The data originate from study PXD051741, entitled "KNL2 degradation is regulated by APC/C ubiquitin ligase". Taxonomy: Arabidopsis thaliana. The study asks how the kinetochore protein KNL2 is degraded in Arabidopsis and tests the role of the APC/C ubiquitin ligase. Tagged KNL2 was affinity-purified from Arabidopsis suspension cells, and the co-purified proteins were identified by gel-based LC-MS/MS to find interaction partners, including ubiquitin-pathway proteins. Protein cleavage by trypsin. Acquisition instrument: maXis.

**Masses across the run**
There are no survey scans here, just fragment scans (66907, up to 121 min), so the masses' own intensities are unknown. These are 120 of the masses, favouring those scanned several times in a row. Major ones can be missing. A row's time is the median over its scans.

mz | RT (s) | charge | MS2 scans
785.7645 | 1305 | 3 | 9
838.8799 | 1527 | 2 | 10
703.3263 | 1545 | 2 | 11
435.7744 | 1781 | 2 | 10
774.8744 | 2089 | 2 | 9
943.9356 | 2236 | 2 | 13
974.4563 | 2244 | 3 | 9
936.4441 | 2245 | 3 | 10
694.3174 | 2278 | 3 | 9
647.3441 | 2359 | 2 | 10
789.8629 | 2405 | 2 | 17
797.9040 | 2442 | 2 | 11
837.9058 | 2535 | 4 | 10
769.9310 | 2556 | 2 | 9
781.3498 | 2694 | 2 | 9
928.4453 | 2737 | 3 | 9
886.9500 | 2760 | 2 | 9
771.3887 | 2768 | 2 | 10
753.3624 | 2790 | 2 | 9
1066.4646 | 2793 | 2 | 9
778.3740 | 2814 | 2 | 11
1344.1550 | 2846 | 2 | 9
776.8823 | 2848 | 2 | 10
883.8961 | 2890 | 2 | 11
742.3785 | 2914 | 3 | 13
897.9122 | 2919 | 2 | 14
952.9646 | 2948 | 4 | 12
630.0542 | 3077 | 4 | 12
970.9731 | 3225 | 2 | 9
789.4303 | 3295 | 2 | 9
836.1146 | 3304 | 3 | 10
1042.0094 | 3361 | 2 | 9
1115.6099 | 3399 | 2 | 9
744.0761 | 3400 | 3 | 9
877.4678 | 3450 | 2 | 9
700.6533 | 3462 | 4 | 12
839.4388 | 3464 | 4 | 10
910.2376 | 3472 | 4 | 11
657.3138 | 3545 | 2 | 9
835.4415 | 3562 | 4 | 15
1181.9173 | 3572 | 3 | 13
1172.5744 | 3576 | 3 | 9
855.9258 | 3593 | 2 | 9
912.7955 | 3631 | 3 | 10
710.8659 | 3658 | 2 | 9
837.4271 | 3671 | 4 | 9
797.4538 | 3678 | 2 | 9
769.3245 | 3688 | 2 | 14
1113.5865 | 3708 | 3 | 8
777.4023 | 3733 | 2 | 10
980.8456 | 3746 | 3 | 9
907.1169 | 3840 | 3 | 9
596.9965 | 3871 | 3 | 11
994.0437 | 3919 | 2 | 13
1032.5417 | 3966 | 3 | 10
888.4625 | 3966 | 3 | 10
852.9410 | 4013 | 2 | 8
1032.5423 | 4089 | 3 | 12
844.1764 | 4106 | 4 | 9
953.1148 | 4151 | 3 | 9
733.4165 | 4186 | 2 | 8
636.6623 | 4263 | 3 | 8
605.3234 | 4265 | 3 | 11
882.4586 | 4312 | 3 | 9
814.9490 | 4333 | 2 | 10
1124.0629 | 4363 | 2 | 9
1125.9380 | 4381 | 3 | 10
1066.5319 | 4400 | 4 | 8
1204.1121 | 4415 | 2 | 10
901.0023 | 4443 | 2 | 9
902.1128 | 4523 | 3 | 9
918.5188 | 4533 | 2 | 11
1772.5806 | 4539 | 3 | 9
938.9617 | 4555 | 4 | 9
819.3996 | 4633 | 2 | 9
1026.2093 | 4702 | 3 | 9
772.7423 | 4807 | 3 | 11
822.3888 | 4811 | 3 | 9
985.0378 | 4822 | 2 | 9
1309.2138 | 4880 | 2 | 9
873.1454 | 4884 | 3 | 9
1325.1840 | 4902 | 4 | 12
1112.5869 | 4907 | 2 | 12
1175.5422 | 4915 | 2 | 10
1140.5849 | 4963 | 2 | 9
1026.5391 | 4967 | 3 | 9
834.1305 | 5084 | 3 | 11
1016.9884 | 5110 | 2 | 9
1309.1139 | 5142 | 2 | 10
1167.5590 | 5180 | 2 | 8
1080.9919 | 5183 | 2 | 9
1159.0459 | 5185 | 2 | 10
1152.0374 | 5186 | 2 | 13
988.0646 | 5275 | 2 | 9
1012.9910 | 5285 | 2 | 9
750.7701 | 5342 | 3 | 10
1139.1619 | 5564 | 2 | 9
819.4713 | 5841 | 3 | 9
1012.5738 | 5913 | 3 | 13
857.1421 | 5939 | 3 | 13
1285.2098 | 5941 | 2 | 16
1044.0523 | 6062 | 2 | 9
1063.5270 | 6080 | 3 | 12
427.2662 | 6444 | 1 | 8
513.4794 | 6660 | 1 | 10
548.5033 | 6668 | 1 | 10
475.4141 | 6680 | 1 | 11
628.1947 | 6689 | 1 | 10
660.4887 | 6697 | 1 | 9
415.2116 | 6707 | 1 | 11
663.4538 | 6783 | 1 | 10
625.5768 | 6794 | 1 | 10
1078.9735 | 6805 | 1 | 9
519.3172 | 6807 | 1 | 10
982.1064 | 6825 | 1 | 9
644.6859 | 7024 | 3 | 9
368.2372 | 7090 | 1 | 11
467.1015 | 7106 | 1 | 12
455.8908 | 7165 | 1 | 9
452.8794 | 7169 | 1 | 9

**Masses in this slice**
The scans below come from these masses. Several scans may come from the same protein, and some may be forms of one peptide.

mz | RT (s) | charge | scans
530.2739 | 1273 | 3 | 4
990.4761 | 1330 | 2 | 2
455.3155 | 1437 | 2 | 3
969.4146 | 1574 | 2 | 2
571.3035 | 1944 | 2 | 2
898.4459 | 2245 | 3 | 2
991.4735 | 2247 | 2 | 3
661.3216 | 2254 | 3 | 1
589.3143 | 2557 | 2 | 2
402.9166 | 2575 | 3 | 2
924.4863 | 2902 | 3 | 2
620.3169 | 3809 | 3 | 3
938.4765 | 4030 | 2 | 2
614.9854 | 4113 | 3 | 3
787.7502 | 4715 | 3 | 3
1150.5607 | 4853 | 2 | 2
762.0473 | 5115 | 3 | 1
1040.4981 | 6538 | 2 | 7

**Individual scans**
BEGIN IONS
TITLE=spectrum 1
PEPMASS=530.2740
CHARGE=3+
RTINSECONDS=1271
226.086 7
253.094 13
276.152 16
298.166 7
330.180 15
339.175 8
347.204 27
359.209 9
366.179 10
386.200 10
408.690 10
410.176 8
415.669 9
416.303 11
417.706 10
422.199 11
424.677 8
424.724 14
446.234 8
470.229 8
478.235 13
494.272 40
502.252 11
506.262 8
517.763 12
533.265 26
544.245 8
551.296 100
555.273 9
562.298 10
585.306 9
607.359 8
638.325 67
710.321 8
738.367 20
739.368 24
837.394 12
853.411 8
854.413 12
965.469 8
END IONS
Candidate: LKDHIENTSGFATR
ID confidence: 99%
Other possibilities: none found
From: DEAD-box ATP-dependent RNA helicase 26 (RH26, Q9FNM7)
Labelled peaks:
253.09  int(DH)
276.15  y5²⁺
330.18  y3-NH3
347.20  y3
366.18  int(DHI)
494.27  b4
551.30  y5
607.36  b5
638.33  y6
738.37  y13²⁺
739.37  y7
853.41  y8

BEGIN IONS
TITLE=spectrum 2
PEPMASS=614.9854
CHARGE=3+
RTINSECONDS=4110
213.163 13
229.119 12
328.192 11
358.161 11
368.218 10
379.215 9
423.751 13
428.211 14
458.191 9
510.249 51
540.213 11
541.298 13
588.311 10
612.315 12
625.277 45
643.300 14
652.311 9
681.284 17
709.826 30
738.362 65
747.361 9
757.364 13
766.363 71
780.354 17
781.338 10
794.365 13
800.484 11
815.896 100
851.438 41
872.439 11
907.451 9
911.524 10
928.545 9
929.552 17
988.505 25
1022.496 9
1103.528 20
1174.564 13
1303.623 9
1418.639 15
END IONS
Candidate: VLVLDEADHLLDMGFR
ID confidence: 99%
Other possibilities: none found
From: DEAD-box ATP-dependent RNA helicase 26 (RH26, Q9FNM7) (or a close relative)
Labelled peaks:
213.16  b2
229.12  int(LD)
358.16  int(LDE)
379.22  y3
510.25  y4
625.28  y5
643.30  y11-H2O²⁺
652.31  y11²⁺
709.83  y12²⁺
738.36  y6
757.36  y13-H2O²⁺
766.36  y13²⁺
815.90  y14²⁺
851.44  y7
872.44  y15²⁺
988.51  y8
1103.53  y9
1174.56  y10
1303.62  y11
1418.64  y12

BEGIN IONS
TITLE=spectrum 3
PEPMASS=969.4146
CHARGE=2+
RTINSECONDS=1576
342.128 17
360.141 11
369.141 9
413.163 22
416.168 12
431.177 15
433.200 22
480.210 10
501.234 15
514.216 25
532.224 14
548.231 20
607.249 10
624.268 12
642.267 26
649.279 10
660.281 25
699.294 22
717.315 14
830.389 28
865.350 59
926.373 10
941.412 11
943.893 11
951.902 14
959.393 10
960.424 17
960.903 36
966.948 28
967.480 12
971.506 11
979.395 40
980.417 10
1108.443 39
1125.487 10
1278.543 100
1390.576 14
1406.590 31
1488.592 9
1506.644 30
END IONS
Candidate: ETEATQGIENSETDEER
ID confidence: 99%
Other possibilities: none found
From: AT5G58210 protein (MCK7.8, Q8GWS7)
Labelled peaks:
342.13  b3-H2O
360.14  b3
413.16  b4-H2O
431.18  b4
433.20  y3
514.22  b5-H2O
532.22  b5
548.23  y4
642.27  b6-H2O
649.28  y5
660.28  b6
699.29  b7-H2O
717.32  b7
830.39  b8
865.35  y7
941.41  b9-H2O
960.42  precursor-H2O²⁺
960.90  precursor-NH3²⁺
979.40  y8
1108.44  y9
1278.54  y11
1390.58  b13
1406.59  y12
1488.59  b14-NH3

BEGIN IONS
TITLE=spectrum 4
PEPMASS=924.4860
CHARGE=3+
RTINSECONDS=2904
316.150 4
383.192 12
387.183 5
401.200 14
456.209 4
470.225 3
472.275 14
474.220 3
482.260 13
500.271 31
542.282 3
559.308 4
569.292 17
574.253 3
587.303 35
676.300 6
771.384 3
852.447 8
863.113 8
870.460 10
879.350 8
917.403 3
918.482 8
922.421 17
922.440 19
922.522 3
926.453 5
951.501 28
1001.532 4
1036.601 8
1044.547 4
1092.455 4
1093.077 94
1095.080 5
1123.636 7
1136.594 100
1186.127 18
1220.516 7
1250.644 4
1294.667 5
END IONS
Candidate: ALSEVSPSVPADASSHLSPSPVPIVEAK
ID confidence: 90%
Other possibilities: none found
From: AT5G58210 protein (MCK7.8, Q8GWS7)
Labelled peaks:
316.15  int(SEV)
383.19  b4-H2O
401.20  b4
472.28  a5
482.26  b5-H2O
500.27  b5
559.31  a6
569.29  b6-H2O
587.30  b6
771.38  b8
852.45  b9-H2O
863.11  y26³⁺
870.46  b9
918.48  precursor-H2O³⁺
922.52  y9-NH3
951.50  y19²⁺
1036.60  y10
1044.55  y21²⁺
1093.08  y22²⁺
1123.64  y11
1136.59  y23²⁺
1186.13  y24²⁺
1250.64  y25²⁺

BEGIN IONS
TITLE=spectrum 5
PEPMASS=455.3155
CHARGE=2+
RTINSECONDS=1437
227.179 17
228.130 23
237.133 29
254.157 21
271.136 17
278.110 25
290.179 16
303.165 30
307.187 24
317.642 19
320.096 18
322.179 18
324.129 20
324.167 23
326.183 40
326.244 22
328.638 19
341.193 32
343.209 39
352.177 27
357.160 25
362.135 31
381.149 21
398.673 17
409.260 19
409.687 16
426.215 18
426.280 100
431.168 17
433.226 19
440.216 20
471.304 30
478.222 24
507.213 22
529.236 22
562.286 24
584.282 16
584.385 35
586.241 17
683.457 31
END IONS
Candidate: LLVLKPAR
ID confidence: 95%
Other possibilities: none found
From: C-jun-amino-terminal kinase-interacting protein (At1g36990, Q9LP92)
Labelled peaks:
227.18  b2
326.18  y3-NH3
326.24  b3
343.21  y3
471.30  y4
584.39  y5
683.46  y6

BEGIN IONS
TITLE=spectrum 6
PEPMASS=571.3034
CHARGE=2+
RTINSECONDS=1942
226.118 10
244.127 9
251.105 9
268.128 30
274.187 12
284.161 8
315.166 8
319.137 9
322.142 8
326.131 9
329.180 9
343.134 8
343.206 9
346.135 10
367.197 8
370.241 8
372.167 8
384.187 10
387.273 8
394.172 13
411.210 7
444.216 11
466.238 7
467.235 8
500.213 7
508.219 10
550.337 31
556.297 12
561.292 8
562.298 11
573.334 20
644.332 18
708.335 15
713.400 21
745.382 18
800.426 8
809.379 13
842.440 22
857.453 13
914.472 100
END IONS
Candidate: QVGGSYYIVR
ID confidence: 99%
Other possibilities: none found
From: AT5G58210 protein (MCK7.8, Q8GWS7)
Labelled peaks:
251.11  int(SY)
268.13  b3-NH3
274.19  y2
370.24  y3-NH3
387.27  y3
550.34  y4
562.30  precursor-H2O²⁺
713.40  y5
800.43  y6
857.45  y7
914.47  y8

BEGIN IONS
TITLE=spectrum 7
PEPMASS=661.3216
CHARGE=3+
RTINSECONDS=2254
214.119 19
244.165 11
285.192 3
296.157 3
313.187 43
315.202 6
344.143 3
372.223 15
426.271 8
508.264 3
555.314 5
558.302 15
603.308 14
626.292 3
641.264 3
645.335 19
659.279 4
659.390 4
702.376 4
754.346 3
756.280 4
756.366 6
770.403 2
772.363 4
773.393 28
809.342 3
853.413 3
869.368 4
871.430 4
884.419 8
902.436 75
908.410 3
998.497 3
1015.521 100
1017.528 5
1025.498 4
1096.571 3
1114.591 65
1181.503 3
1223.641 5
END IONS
Candidate: ADHLEGADVSADVVPTETR
ID confidence: 90%
Other possibilities: none found
From: AT5G58210 protein (MCK7.8, Q8GWS7)
Labelled peaks:
603.31  y5
702.38  y6
809.34  b8
908.41  b9
1181.50  b12

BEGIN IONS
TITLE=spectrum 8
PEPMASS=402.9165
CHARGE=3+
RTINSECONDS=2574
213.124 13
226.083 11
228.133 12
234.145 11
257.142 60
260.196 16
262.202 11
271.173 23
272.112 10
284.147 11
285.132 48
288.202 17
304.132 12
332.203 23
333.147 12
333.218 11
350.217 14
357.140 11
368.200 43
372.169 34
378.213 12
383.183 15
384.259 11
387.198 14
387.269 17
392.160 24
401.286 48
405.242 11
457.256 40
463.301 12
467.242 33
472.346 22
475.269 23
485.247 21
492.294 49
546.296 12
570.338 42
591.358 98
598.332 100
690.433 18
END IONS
Candidate: HFSLLHVLLK
ID confidence: 99%
Other possibilities: none found
From: DEAD-box ATP-dependent RNA helicase 26 (RH26, Q9FNM7)
Labelled peaks:
257.14  a2
260.20  y2
285.13  b2
350.22  int(LHV)
368.20  b6²⁺
372.17  b3
457.26  a4
463.30  int(LLHV)
467.24  b4-H2O
472.35  y4
485.25  b4
570.34  a5
598.33  b5

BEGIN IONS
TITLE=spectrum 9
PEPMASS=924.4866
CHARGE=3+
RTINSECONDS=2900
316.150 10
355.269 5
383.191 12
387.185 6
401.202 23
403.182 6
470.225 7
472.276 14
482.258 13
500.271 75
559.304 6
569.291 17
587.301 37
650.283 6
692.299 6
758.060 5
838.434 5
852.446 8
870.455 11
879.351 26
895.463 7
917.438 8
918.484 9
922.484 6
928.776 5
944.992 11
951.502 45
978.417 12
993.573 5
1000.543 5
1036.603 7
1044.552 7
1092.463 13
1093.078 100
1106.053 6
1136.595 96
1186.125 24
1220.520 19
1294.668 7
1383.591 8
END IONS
Same precursor as scan 4 and at about the same time. Recurring here: scan 4's b6, b9, y10, y19²⁺, y21²⁺, y22²⁺, y23²⁺ and y24²⁺.
Candidate: ALSEVSPSVPADASSHLSPSPVPIVEAK
ID confidence: 60%
Other possibilities: none found
From: AT5G58210 protein (MCK7.8, Q8GWS7), if the peptide is right
Labelled peaks:
316.15  int(SEV)
383.19  b4-H2O
401.20  b4
403.18  int(SEVS)
472.28  a5
482.26  b5-H2O
500.27  b5
559.30  a6
569.29  b6-H2O
587.30  b6
852.45  b9-H2O
870.46  b9
918.48  precursor-H2O³⁺
951.50  y19²⁺
1036.60  y10
1044.55  y21²⁺
1093.08  y22²⁺
1136.60  y23²⁺
1186.13  y24²⁺

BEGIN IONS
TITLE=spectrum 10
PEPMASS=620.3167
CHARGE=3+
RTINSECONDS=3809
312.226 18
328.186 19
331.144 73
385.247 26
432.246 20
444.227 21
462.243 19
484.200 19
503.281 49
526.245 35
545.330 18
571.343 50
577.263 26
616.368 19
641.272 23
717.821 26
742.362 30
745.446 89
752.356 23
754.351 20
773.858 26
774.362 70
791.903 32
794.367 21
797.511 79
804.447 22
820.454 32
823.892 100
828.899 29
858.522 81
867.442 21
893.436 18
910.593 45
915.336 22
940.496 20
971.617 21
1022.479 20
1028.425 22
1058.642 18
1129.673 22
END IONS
Compared with scan 2, this peptide measures about 15.99 Da heavier. Moved by the same mass, divided by the ion's charge: scan 2's y4 to 526.25, y5 to 641.27, y6 to 754.35, y7 to 867.44, y12²⁺ to 717.82.
Candidate: VLVLDEADHLLDM(ox)GFR
ID confidence: 90%
Other possibilities: none found
From: DEAD-box ATP-dependent RNA helicase 26 (RH26, Q9FNM7) (or a close relative)
Labelled peaks:
312.23  b3
328.19  int(VLD)
462.24  y4-CH4SO
526.25  y4
641.27  y5
717.82  y12²⁺
742.36  y13-CH4SO²⁺
754.35  y6
774.36  y13²⁺
823.89  y14²⁺
867.44  y7
940.50  y8-CH4SO

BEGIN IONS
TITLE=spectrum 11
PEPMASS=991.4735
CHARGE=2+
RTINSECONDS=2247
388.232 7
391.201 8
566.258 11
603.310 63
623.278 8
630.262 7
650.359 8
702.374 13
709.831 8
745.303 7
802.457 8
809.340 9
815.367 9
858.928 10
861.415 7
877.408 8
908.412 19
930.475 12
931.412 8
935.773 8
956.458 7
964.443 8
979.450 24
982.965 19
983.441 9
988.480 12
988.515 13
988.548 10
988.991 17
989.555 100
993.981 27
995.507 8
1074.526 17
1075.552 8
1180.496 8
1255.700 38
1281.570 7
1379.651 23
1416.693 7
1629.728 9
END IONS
Same neutral mass as scan 7, in a different charge state and at about the same time. Recurring here: scan 7's b8, b9, y5 and y6.
Candidate: ADHLEGADVSADVVPTETR
ID confidence: 90%
Other possibilities: none found
From: AT5G58210 protein (MCK7.8, Q8GWS7)
Labelled peaks:
566.26  b5
603.31  y5
623.28  b6
702.37  y6
809.34  b8
908.41  b9
982.97  precursor-NH3²⁺
1074.53  y10
1379.65  b14
1416.69  y14

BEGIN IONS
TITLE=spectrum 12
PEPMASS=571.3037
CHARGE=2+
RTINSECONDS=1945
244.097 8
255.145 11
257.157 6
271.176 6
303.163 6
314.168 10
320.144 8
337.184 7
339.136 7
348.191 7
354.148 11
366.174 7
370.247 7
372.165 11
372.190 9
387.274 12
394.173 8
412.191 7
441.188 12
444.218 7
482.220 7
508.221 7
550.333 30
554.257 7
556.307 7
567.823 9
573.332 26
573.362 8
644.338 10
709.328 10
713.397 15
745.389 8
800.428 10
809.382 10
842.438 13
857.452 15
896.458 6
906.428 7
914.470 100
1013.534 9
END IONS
The same precursor as scan 6 and at about the same time. Recurring here: scan 6's y3, y4, y5, y6, y7 and y8.
Candidate: QVGGSYYIVR
ID confidence: 99%
Other possibilities: none found
From: AT5G58210 protein (MCK7.8, Q8GWS7)
Labelled peaks:
257.16  a3
370.25  y3-NH3
387.27  y3
550.33  y4
713.40  y5
800.43  y6
857.45  y7
896.46  y8-H2O
914.47  y8
1013.53  y9

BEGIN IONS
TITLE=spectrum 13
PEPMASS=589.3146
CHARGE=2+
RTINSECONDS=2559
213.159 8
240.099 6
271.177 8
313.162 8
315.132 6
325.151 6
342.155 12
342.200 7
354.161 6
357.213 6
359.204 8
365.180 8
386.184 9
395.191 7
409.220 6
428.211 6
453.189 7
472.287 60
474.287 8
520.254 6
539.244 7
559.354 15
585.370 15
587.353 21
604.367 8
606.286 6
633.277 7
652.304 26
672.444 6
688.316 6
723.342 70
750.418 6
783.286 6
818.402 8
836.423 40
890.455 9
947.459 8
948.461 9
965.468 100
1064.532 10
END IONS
Candidate: LVELANEFSR
ID confidence: 99%
Other possibilities: none found
From: DEAD-box ATP-dependent RNA helicase 26 (RH26, Q9FNM7) (or a close relative)
Labelled peaks:
213.16  b2
315.13  int(ANE)
342.20  b3
409.22  y3
428.21  int(ELAN)
520.25  y4-H2O
652.30  y5
723.34  y6
818.40  y7-H2O
836.42  y7
947.46  y8-H2O
948.46  y8-H2O isotope
965.47  y8
1064.53  y9

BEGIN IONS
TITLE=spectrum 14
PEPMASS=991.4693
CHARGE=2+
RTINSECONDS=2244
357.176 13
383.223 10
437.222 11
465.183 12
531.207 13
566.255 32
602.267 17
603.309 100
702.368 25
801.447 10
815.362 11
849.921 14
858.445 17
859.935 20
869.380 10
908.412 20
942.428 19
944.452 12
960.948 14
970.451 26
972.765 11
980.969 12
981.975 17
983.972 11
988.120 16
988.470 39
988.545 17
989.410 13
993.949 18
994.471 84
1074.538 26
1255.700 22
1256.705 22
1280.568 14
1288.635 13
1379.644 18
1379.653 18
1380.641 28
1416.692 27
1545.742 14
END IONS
Same precursor as scan 11 and at about the same time. Recurring here: that scan's b5, b9, b14, y5, y6, y10 and y14.
Candidate: ADHLEGADVSADVVPTETR
ID confidence: 90%
Other possibilities: none found
From: AT5G58210 protein (MCK7.8, Q8GWS7)
Labelled peaks:
566.26  b5
603.31  y5
702.37  y6
801.45  y7
908.41  b9
1074.54  y10
1280.57  b13
1288.64  y12
1379.64  b14
1380.64  b14 isotope
1416.69  y14
1545.74  y15

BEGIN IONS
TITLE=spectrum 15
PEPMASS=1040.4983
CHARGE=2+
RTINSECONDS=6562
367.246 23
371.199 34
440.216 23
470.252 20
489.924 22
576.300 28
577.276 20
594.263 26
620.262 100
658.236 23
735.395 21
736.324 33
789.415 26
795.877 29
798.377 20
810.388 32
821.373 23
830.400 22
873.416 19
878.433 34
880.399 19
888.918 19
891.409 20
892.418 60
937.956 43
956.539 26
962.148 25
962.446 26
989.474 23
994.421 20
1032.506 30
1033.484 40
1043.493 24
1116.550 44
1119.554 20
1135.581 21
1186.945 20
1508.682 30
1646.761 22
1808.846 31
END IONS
Candidate: no confident match

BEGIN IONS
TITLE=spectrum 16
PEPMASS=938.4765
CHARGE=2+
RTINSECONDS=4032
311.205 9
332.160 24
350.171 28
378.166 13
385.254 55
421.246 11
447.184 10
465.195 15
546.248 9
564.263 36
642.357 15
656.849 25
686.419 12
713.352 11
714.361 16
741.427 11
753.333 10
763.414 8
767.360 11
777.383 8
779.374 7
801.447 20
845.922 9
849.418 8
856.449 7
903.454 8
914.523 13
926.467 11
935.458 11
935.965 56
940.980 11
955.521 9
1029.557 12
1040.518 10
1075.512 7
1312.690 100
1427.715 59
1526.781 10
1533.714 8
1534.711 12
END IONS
Candidate: VSYVDPWDLDTSIPLR
ID confidence: 99%
Other possibilities: none found
From: C-jun-amino-terminal kinase-interacting protein (At1g36990, Q9LP92)
Labelled peaks:
332.16  b3-H2O
350.17  b3
378.17  int(YVD)
385.25  y3
465.20  int(SYVD)
564.26  b5
656.85  y11²⁺
686.42  y6
714.36  y12²⁺
801.45  y7
914.52  y8
1029.56  y9
1075.51  b9
1312.69  y11
1427.72  y12
1526.78  y13

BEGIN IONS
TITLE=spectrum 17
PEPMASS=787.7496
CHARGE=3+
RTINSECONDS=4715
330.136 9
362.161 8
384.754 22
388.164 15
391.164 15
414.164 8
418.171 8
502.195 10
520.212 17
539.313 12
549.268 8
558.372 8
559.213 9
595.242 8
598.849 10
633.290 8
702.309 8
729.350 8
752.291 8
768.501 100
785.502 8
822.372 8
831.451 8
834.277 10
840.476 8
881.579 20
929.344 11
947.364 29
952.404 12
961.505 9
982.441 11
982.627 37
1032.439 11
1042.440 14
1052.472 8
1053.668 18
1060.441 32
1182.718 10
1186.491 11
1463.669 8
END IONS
Candidate: DAGFETMTVVQEATLPIILQGK
ID confidence: 90%
Other possibilities: none found
From: DEAD-box ATP-dependent RNA helicase 26 (RH26, Q9FNM7)
Labelled peaks:
384.75  y7²⁺
391.16  b4
502.20  b5-H2O
520.21  b5
752.29  b7
768.50  y7
881.58  y8
952.40  b9
982.63  y9
1053.67  y10
1182.72  y11

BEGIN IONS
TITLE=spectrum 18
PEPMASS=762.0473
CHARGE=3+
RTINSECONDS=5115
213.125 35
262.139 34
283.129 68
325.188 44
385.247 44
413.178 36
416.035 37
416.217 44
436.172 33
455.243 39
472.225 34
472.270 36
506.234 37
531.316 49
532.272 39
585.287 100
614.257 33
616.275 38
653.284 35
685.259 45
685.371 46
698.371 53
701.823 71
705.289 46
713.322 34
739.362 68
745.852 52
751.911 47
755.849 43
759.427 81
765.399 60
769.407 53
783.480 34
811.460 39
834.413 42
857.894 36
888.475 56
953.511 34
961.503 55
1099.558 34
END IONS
Candidate: EGEGVLLLAPWEEYFMSSVK
ID confidence: 90%
Other possibilities: none found
From: DEAD-box ATP-dependent RNA helicase 26 (RH26, Q9FNM7)
Labelled peaks:
585.29  b6
653.28  y10²⁺
698.37  b7
701.82  y11²⁺
811.46  b8

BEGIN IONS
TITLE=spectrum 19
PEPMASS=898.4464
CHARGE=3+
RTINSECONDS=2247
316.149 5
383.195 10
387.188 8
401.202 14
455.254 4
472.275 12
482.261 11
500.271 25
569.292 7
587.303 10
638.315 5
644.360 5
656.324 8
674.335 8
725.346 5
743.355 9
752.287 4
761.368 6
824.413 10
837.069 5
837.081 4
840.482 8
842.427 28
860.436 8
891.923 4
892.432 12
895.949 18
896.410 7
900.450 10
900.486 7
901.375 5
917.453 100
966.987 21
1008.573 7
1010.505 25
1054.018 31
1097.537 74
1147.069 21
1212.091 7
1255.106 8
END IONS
Candidate: ALSEVSSSVPGDASSHSSPAPVPTVEAK
ID confidence: 90%
Other possibilities: none found
From: AT5G58210 protein (MCK7.8, Q8GWS7)
Labelled peaks:
316.15  int(SEV)
383.20  b4-H2O
401.20  b4
472.28  a5
482.26  b5-H2O
500.27  b5
569.29  b6-H2O
587.30  b6
644.36  y6
656.32  b7-H2O
674.34  b7
743.36  b8-H2O
761.37  b8
837.07  y26³⁺
840.48  y8
842.43  b9-H2O
860.44  b9
917.45  y19²⁺
966.99  y20²⁺
1008.57  y10
1010.51  y21²⁺
1054.02  y22²⁺
1097.54  y23²⁺
1147.07  y24²⁺
1255.11  y26²⁺

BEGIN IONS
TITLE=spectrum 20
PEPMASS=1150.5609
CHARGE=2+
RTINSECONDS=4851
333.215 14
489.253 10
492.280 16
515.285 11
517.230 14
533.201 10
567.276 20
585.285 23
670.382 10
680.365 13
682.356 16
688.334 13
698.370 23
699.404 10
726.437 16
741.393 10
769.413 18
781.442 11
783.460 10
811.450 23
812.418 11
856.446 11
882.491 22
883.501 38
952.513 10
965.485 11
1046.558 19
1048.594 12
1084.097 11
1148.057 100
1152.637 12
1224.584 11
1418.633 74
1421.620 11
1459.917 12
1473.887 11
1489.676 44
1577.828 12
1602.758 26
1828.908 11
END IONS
Against scan 18, the neutral mass is about 15.99 Da heavier. The peaks in common include scan 18's b6, b7 and b8.
Candidate: EGEGVLLLAPWEEYFM(ox)SSVK
ID confidence: 90%
Other possibilities: none found
From: DEAD-box ATP-dependent RNA helicase 26 (RH26, Q9FNM7)
Labelled peaks:
333.22  y3
567.28  y5
585.29  b6
680.37  b7-H2O
698.37  b7
783.46  a8
811.45  b8
882.49  b9
1418.63  y11
1489.68  y12
1602.76  y13
1828.91  y15

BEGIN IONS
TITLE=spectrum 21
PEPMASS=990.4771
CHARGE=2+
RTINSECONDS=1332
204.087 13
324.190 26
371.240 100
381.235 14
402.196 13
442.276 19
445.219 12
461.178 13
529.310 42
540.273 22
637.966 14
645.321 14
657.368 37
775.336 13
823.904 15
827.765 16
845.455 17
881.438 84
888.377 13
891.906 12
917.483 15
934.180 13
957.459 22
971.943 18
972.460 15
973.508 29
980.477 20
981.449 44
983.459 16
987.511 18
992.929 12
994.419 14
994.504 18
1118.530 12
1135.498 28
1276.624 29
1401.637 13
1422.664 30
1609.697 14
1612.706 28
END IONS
Candidate: AASSQLM(ox)SNTQSTQSAPVR
ID confidence: 90%
Other possibilities: none found
From: C-jun-amino-terminal kinase-interacting protein (At1g36990, Q9LP92)
Labelled peaks:
371.24  y3
442.28  y4
529.31  y5
540.27  b6-H2O
657.37  y6
775.34  b8-NH3
823.90  y15-NH3²⁺
845.46  y8
888.38  b9-H2O
973.51  y9
1135.50  b11
1422.66  y13
1609.70  b16

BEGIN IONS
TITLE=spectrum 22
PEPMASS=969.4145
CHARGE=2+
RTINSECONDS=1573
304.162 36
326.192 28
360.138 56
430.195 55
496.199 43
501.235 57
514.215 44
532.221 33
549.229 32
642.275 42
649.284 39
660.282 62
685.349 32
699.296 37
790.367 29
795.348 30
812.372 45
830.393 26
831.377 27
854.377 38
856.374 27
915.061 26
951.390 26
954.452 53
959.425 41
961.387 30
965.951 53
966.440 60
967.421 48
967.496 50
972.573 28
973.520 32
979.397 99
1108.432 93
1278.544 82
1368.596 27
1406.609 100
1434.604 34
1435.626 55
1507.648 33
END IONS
The same precursor as scan 3 and at about the same time. Shared peaks include scan 3's b5, b6, b8, y5, y8, y9, y11 and y12.
Candidate: ETEATQGIENSETDEER
ID confidence: 98%
Other possibilities: none found
From: AT5G58210 protein (MCK7.8, Q8GWS7)
Labelled peaks:
304.16  y2
360.14  b3
430.20  int(EATQ)
514.22  b5-H2O
532.22  b5
642.28  b6-H2O
649.28  y5
660.28  b6
699.30  b7-H2O
812.37  b8-H2O
830.39  b8
854.38  y15²⁺
959.43  b9
961.39  y8-H2O
979.40  y8
1108.43  y9
1278.54  y11
1406.61  y12
1507.65  y13

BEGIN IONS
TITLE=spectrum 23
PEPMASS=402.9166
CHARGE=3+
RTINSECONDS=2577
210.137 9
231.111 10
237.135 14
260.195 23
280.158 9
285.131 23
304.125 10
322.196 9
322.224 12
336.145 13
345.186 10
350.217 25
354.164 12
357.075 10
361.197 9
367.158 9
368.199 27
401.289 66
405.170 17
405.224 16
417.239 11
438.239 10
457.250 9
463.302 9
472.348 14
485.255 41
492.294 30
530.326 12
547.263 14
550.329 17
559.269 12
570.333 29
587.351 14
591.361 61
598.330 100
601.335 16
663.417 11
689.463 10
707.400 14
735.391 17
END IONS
The same precursor as scan 8 and at about the same time. The peaks in common include scan 8's b2, b4, b5, b6²⁺, y2 and y4.
Candidate: HFSLLHVLLK
ID confidence: 99%
Other possibilities: none found
From: DEAD-box ATP-dependent RNA helicase 26 (RH26, Q9FNM7)
Labelled peaks:
260.20  y2
285.13  b2
350.22  int(LHV)
368.20  b6²⁺
457.25  a4
463.30  int(LLHV)
472.35  y4
485.26  b4
570.33  a5
598.33  b5
707.40  a6
735.39  b6

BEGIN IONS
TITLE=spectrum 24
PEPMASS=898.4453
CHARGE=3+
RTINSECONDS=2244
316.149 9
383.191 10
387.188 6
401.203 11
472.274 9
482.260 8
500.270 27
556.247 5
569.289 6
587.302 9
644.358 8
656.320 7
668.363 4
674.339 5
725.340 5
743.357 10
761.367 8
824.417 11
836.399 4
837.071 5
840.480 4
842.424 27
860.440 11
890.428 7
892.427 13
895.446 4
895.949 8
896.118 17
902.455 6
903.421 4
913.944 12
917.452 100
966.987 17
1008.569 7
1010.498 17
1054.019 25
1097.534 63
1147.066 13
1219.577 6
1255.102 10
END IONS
Same precursor as scan 19 and at about the same time. The peaks in common include that scan's y19²⁺, y20²⁺, y21²⁺, y22²⁺, y23²⁺, y24²⁺, y26²⁺ and y26³⁺.
Candidate: ALSEVSSSVPGDASSHSSPAPVPTVEAK
ID confidence: 90%
Other possibilities: none found
From: AT5G58210 protein (MCK7.8, Q8GWS7)
Labelled peaks:
316.15  int(SEV)
383.19  b4-H2O
401.20  b4
472.27  a5
482.26  b5-H2O
500.27  b5
569.29  b6-H2O
587.30  b6
644.36  y6
656.32  b7-H2O
674.34  b7
743.36  b8-H2O
761.37  b8
837.07  y26³⁺
840.48  y8
842.42  b9-H2O
860.44  b9
917.45  y19²⁺
966.99  y20²⁺
1008.57  y10
1010.50  y21²⁺
1054.02  y22²⁺
1097.53  y23²⁺
1147.07  y24²⁺
1255.10  y26²⁺

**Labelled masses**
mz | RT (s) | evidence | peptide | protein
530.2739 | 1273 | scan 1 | LKDHIENTSGFATR | RH26
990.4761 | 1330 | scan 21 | AASSQLM(ox)SNTQSTQSAPVR | C-jun-amino-terminal kinase-interacting protein (Q9LP92)
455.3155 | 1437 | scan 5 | LLVLKPAR | C-jun-amino-terminal kinase-interacting protein (Q9LP92)
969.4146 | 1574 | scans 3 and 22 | ETEATQGIENSETDEER | MCK7.8
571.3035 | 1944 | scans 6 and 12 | QVGGSYYIVR | MCK7.8
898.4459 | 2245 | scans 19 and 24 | ALSEVSSSVPGDASSHSSPAPVPTVEAK | MCK7.8
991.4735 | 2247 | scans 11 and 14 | ADHLEGADVSADVVPTETR | MCK7.8
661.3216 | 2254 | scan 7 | ADHLEGADVSADVVPTETR | MCK7.8
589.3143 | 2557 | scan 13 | LVELANEFSR | RH26 (or a close relative)
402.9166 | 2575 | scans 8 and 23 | HFSLLHVLLK | RH26
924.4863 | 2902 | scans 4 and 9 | ALSEVSPSVPADASSHLSPSPVPIVEAK | MCK7.8
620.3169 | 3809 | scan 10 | VLVLDEADHLLDM(ox)GFR | RH26 (or a close relative)
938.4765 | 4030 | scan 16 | VSYVDPWDLDTSIPLR | C-jun-amino-terminal kinase-interacting protein (Q9LP92)
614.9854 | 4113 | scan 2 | VLVLDEADHLLDMGFR | RH26 (or a close relative)
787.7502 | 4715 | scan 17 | DAGFETMTVVQEATLPIILQGK | RH26
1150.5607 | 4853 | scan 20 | EGEGVLLLAPWEEYFM(ox)SSVK | RH26
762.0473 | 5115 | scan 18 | EGEGVLLLAPWEEYFMSSVK | RH26
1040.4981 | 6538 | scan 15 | unassigned | -

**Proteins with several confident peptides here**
- Scans 1, 2, 8, 10, 13, 17, 18, 20 and 23: 6 peptides of DEAD-box ATP-dependent RNA helicase 26 (RH26, Q9FNM7). These scans cover residues 399-420, 521-534, 540-555, 623-632, 737-756 and 812-821 of its 850 residues. 2 of the peptides could also come from a close relative.
- Scans 3, 4, 6, 7, 11, 12, 14, 19, 22 and 24: 5 peptides of AT5G58210 protein (MCK7.8, Q8GWS7). These scans cover residues 82-91, 111-166, 294-310 and 322-340 of its 380 residues. Scan 9 may belong here too.
- Scans 5, 16 and 21: 3 peptides of C-jun-amino-terminal kinase-interacting protein (At1g36990, Q9LP92). These scans cover residues 106-121, 368-375 and 396-414 of its 581 residues.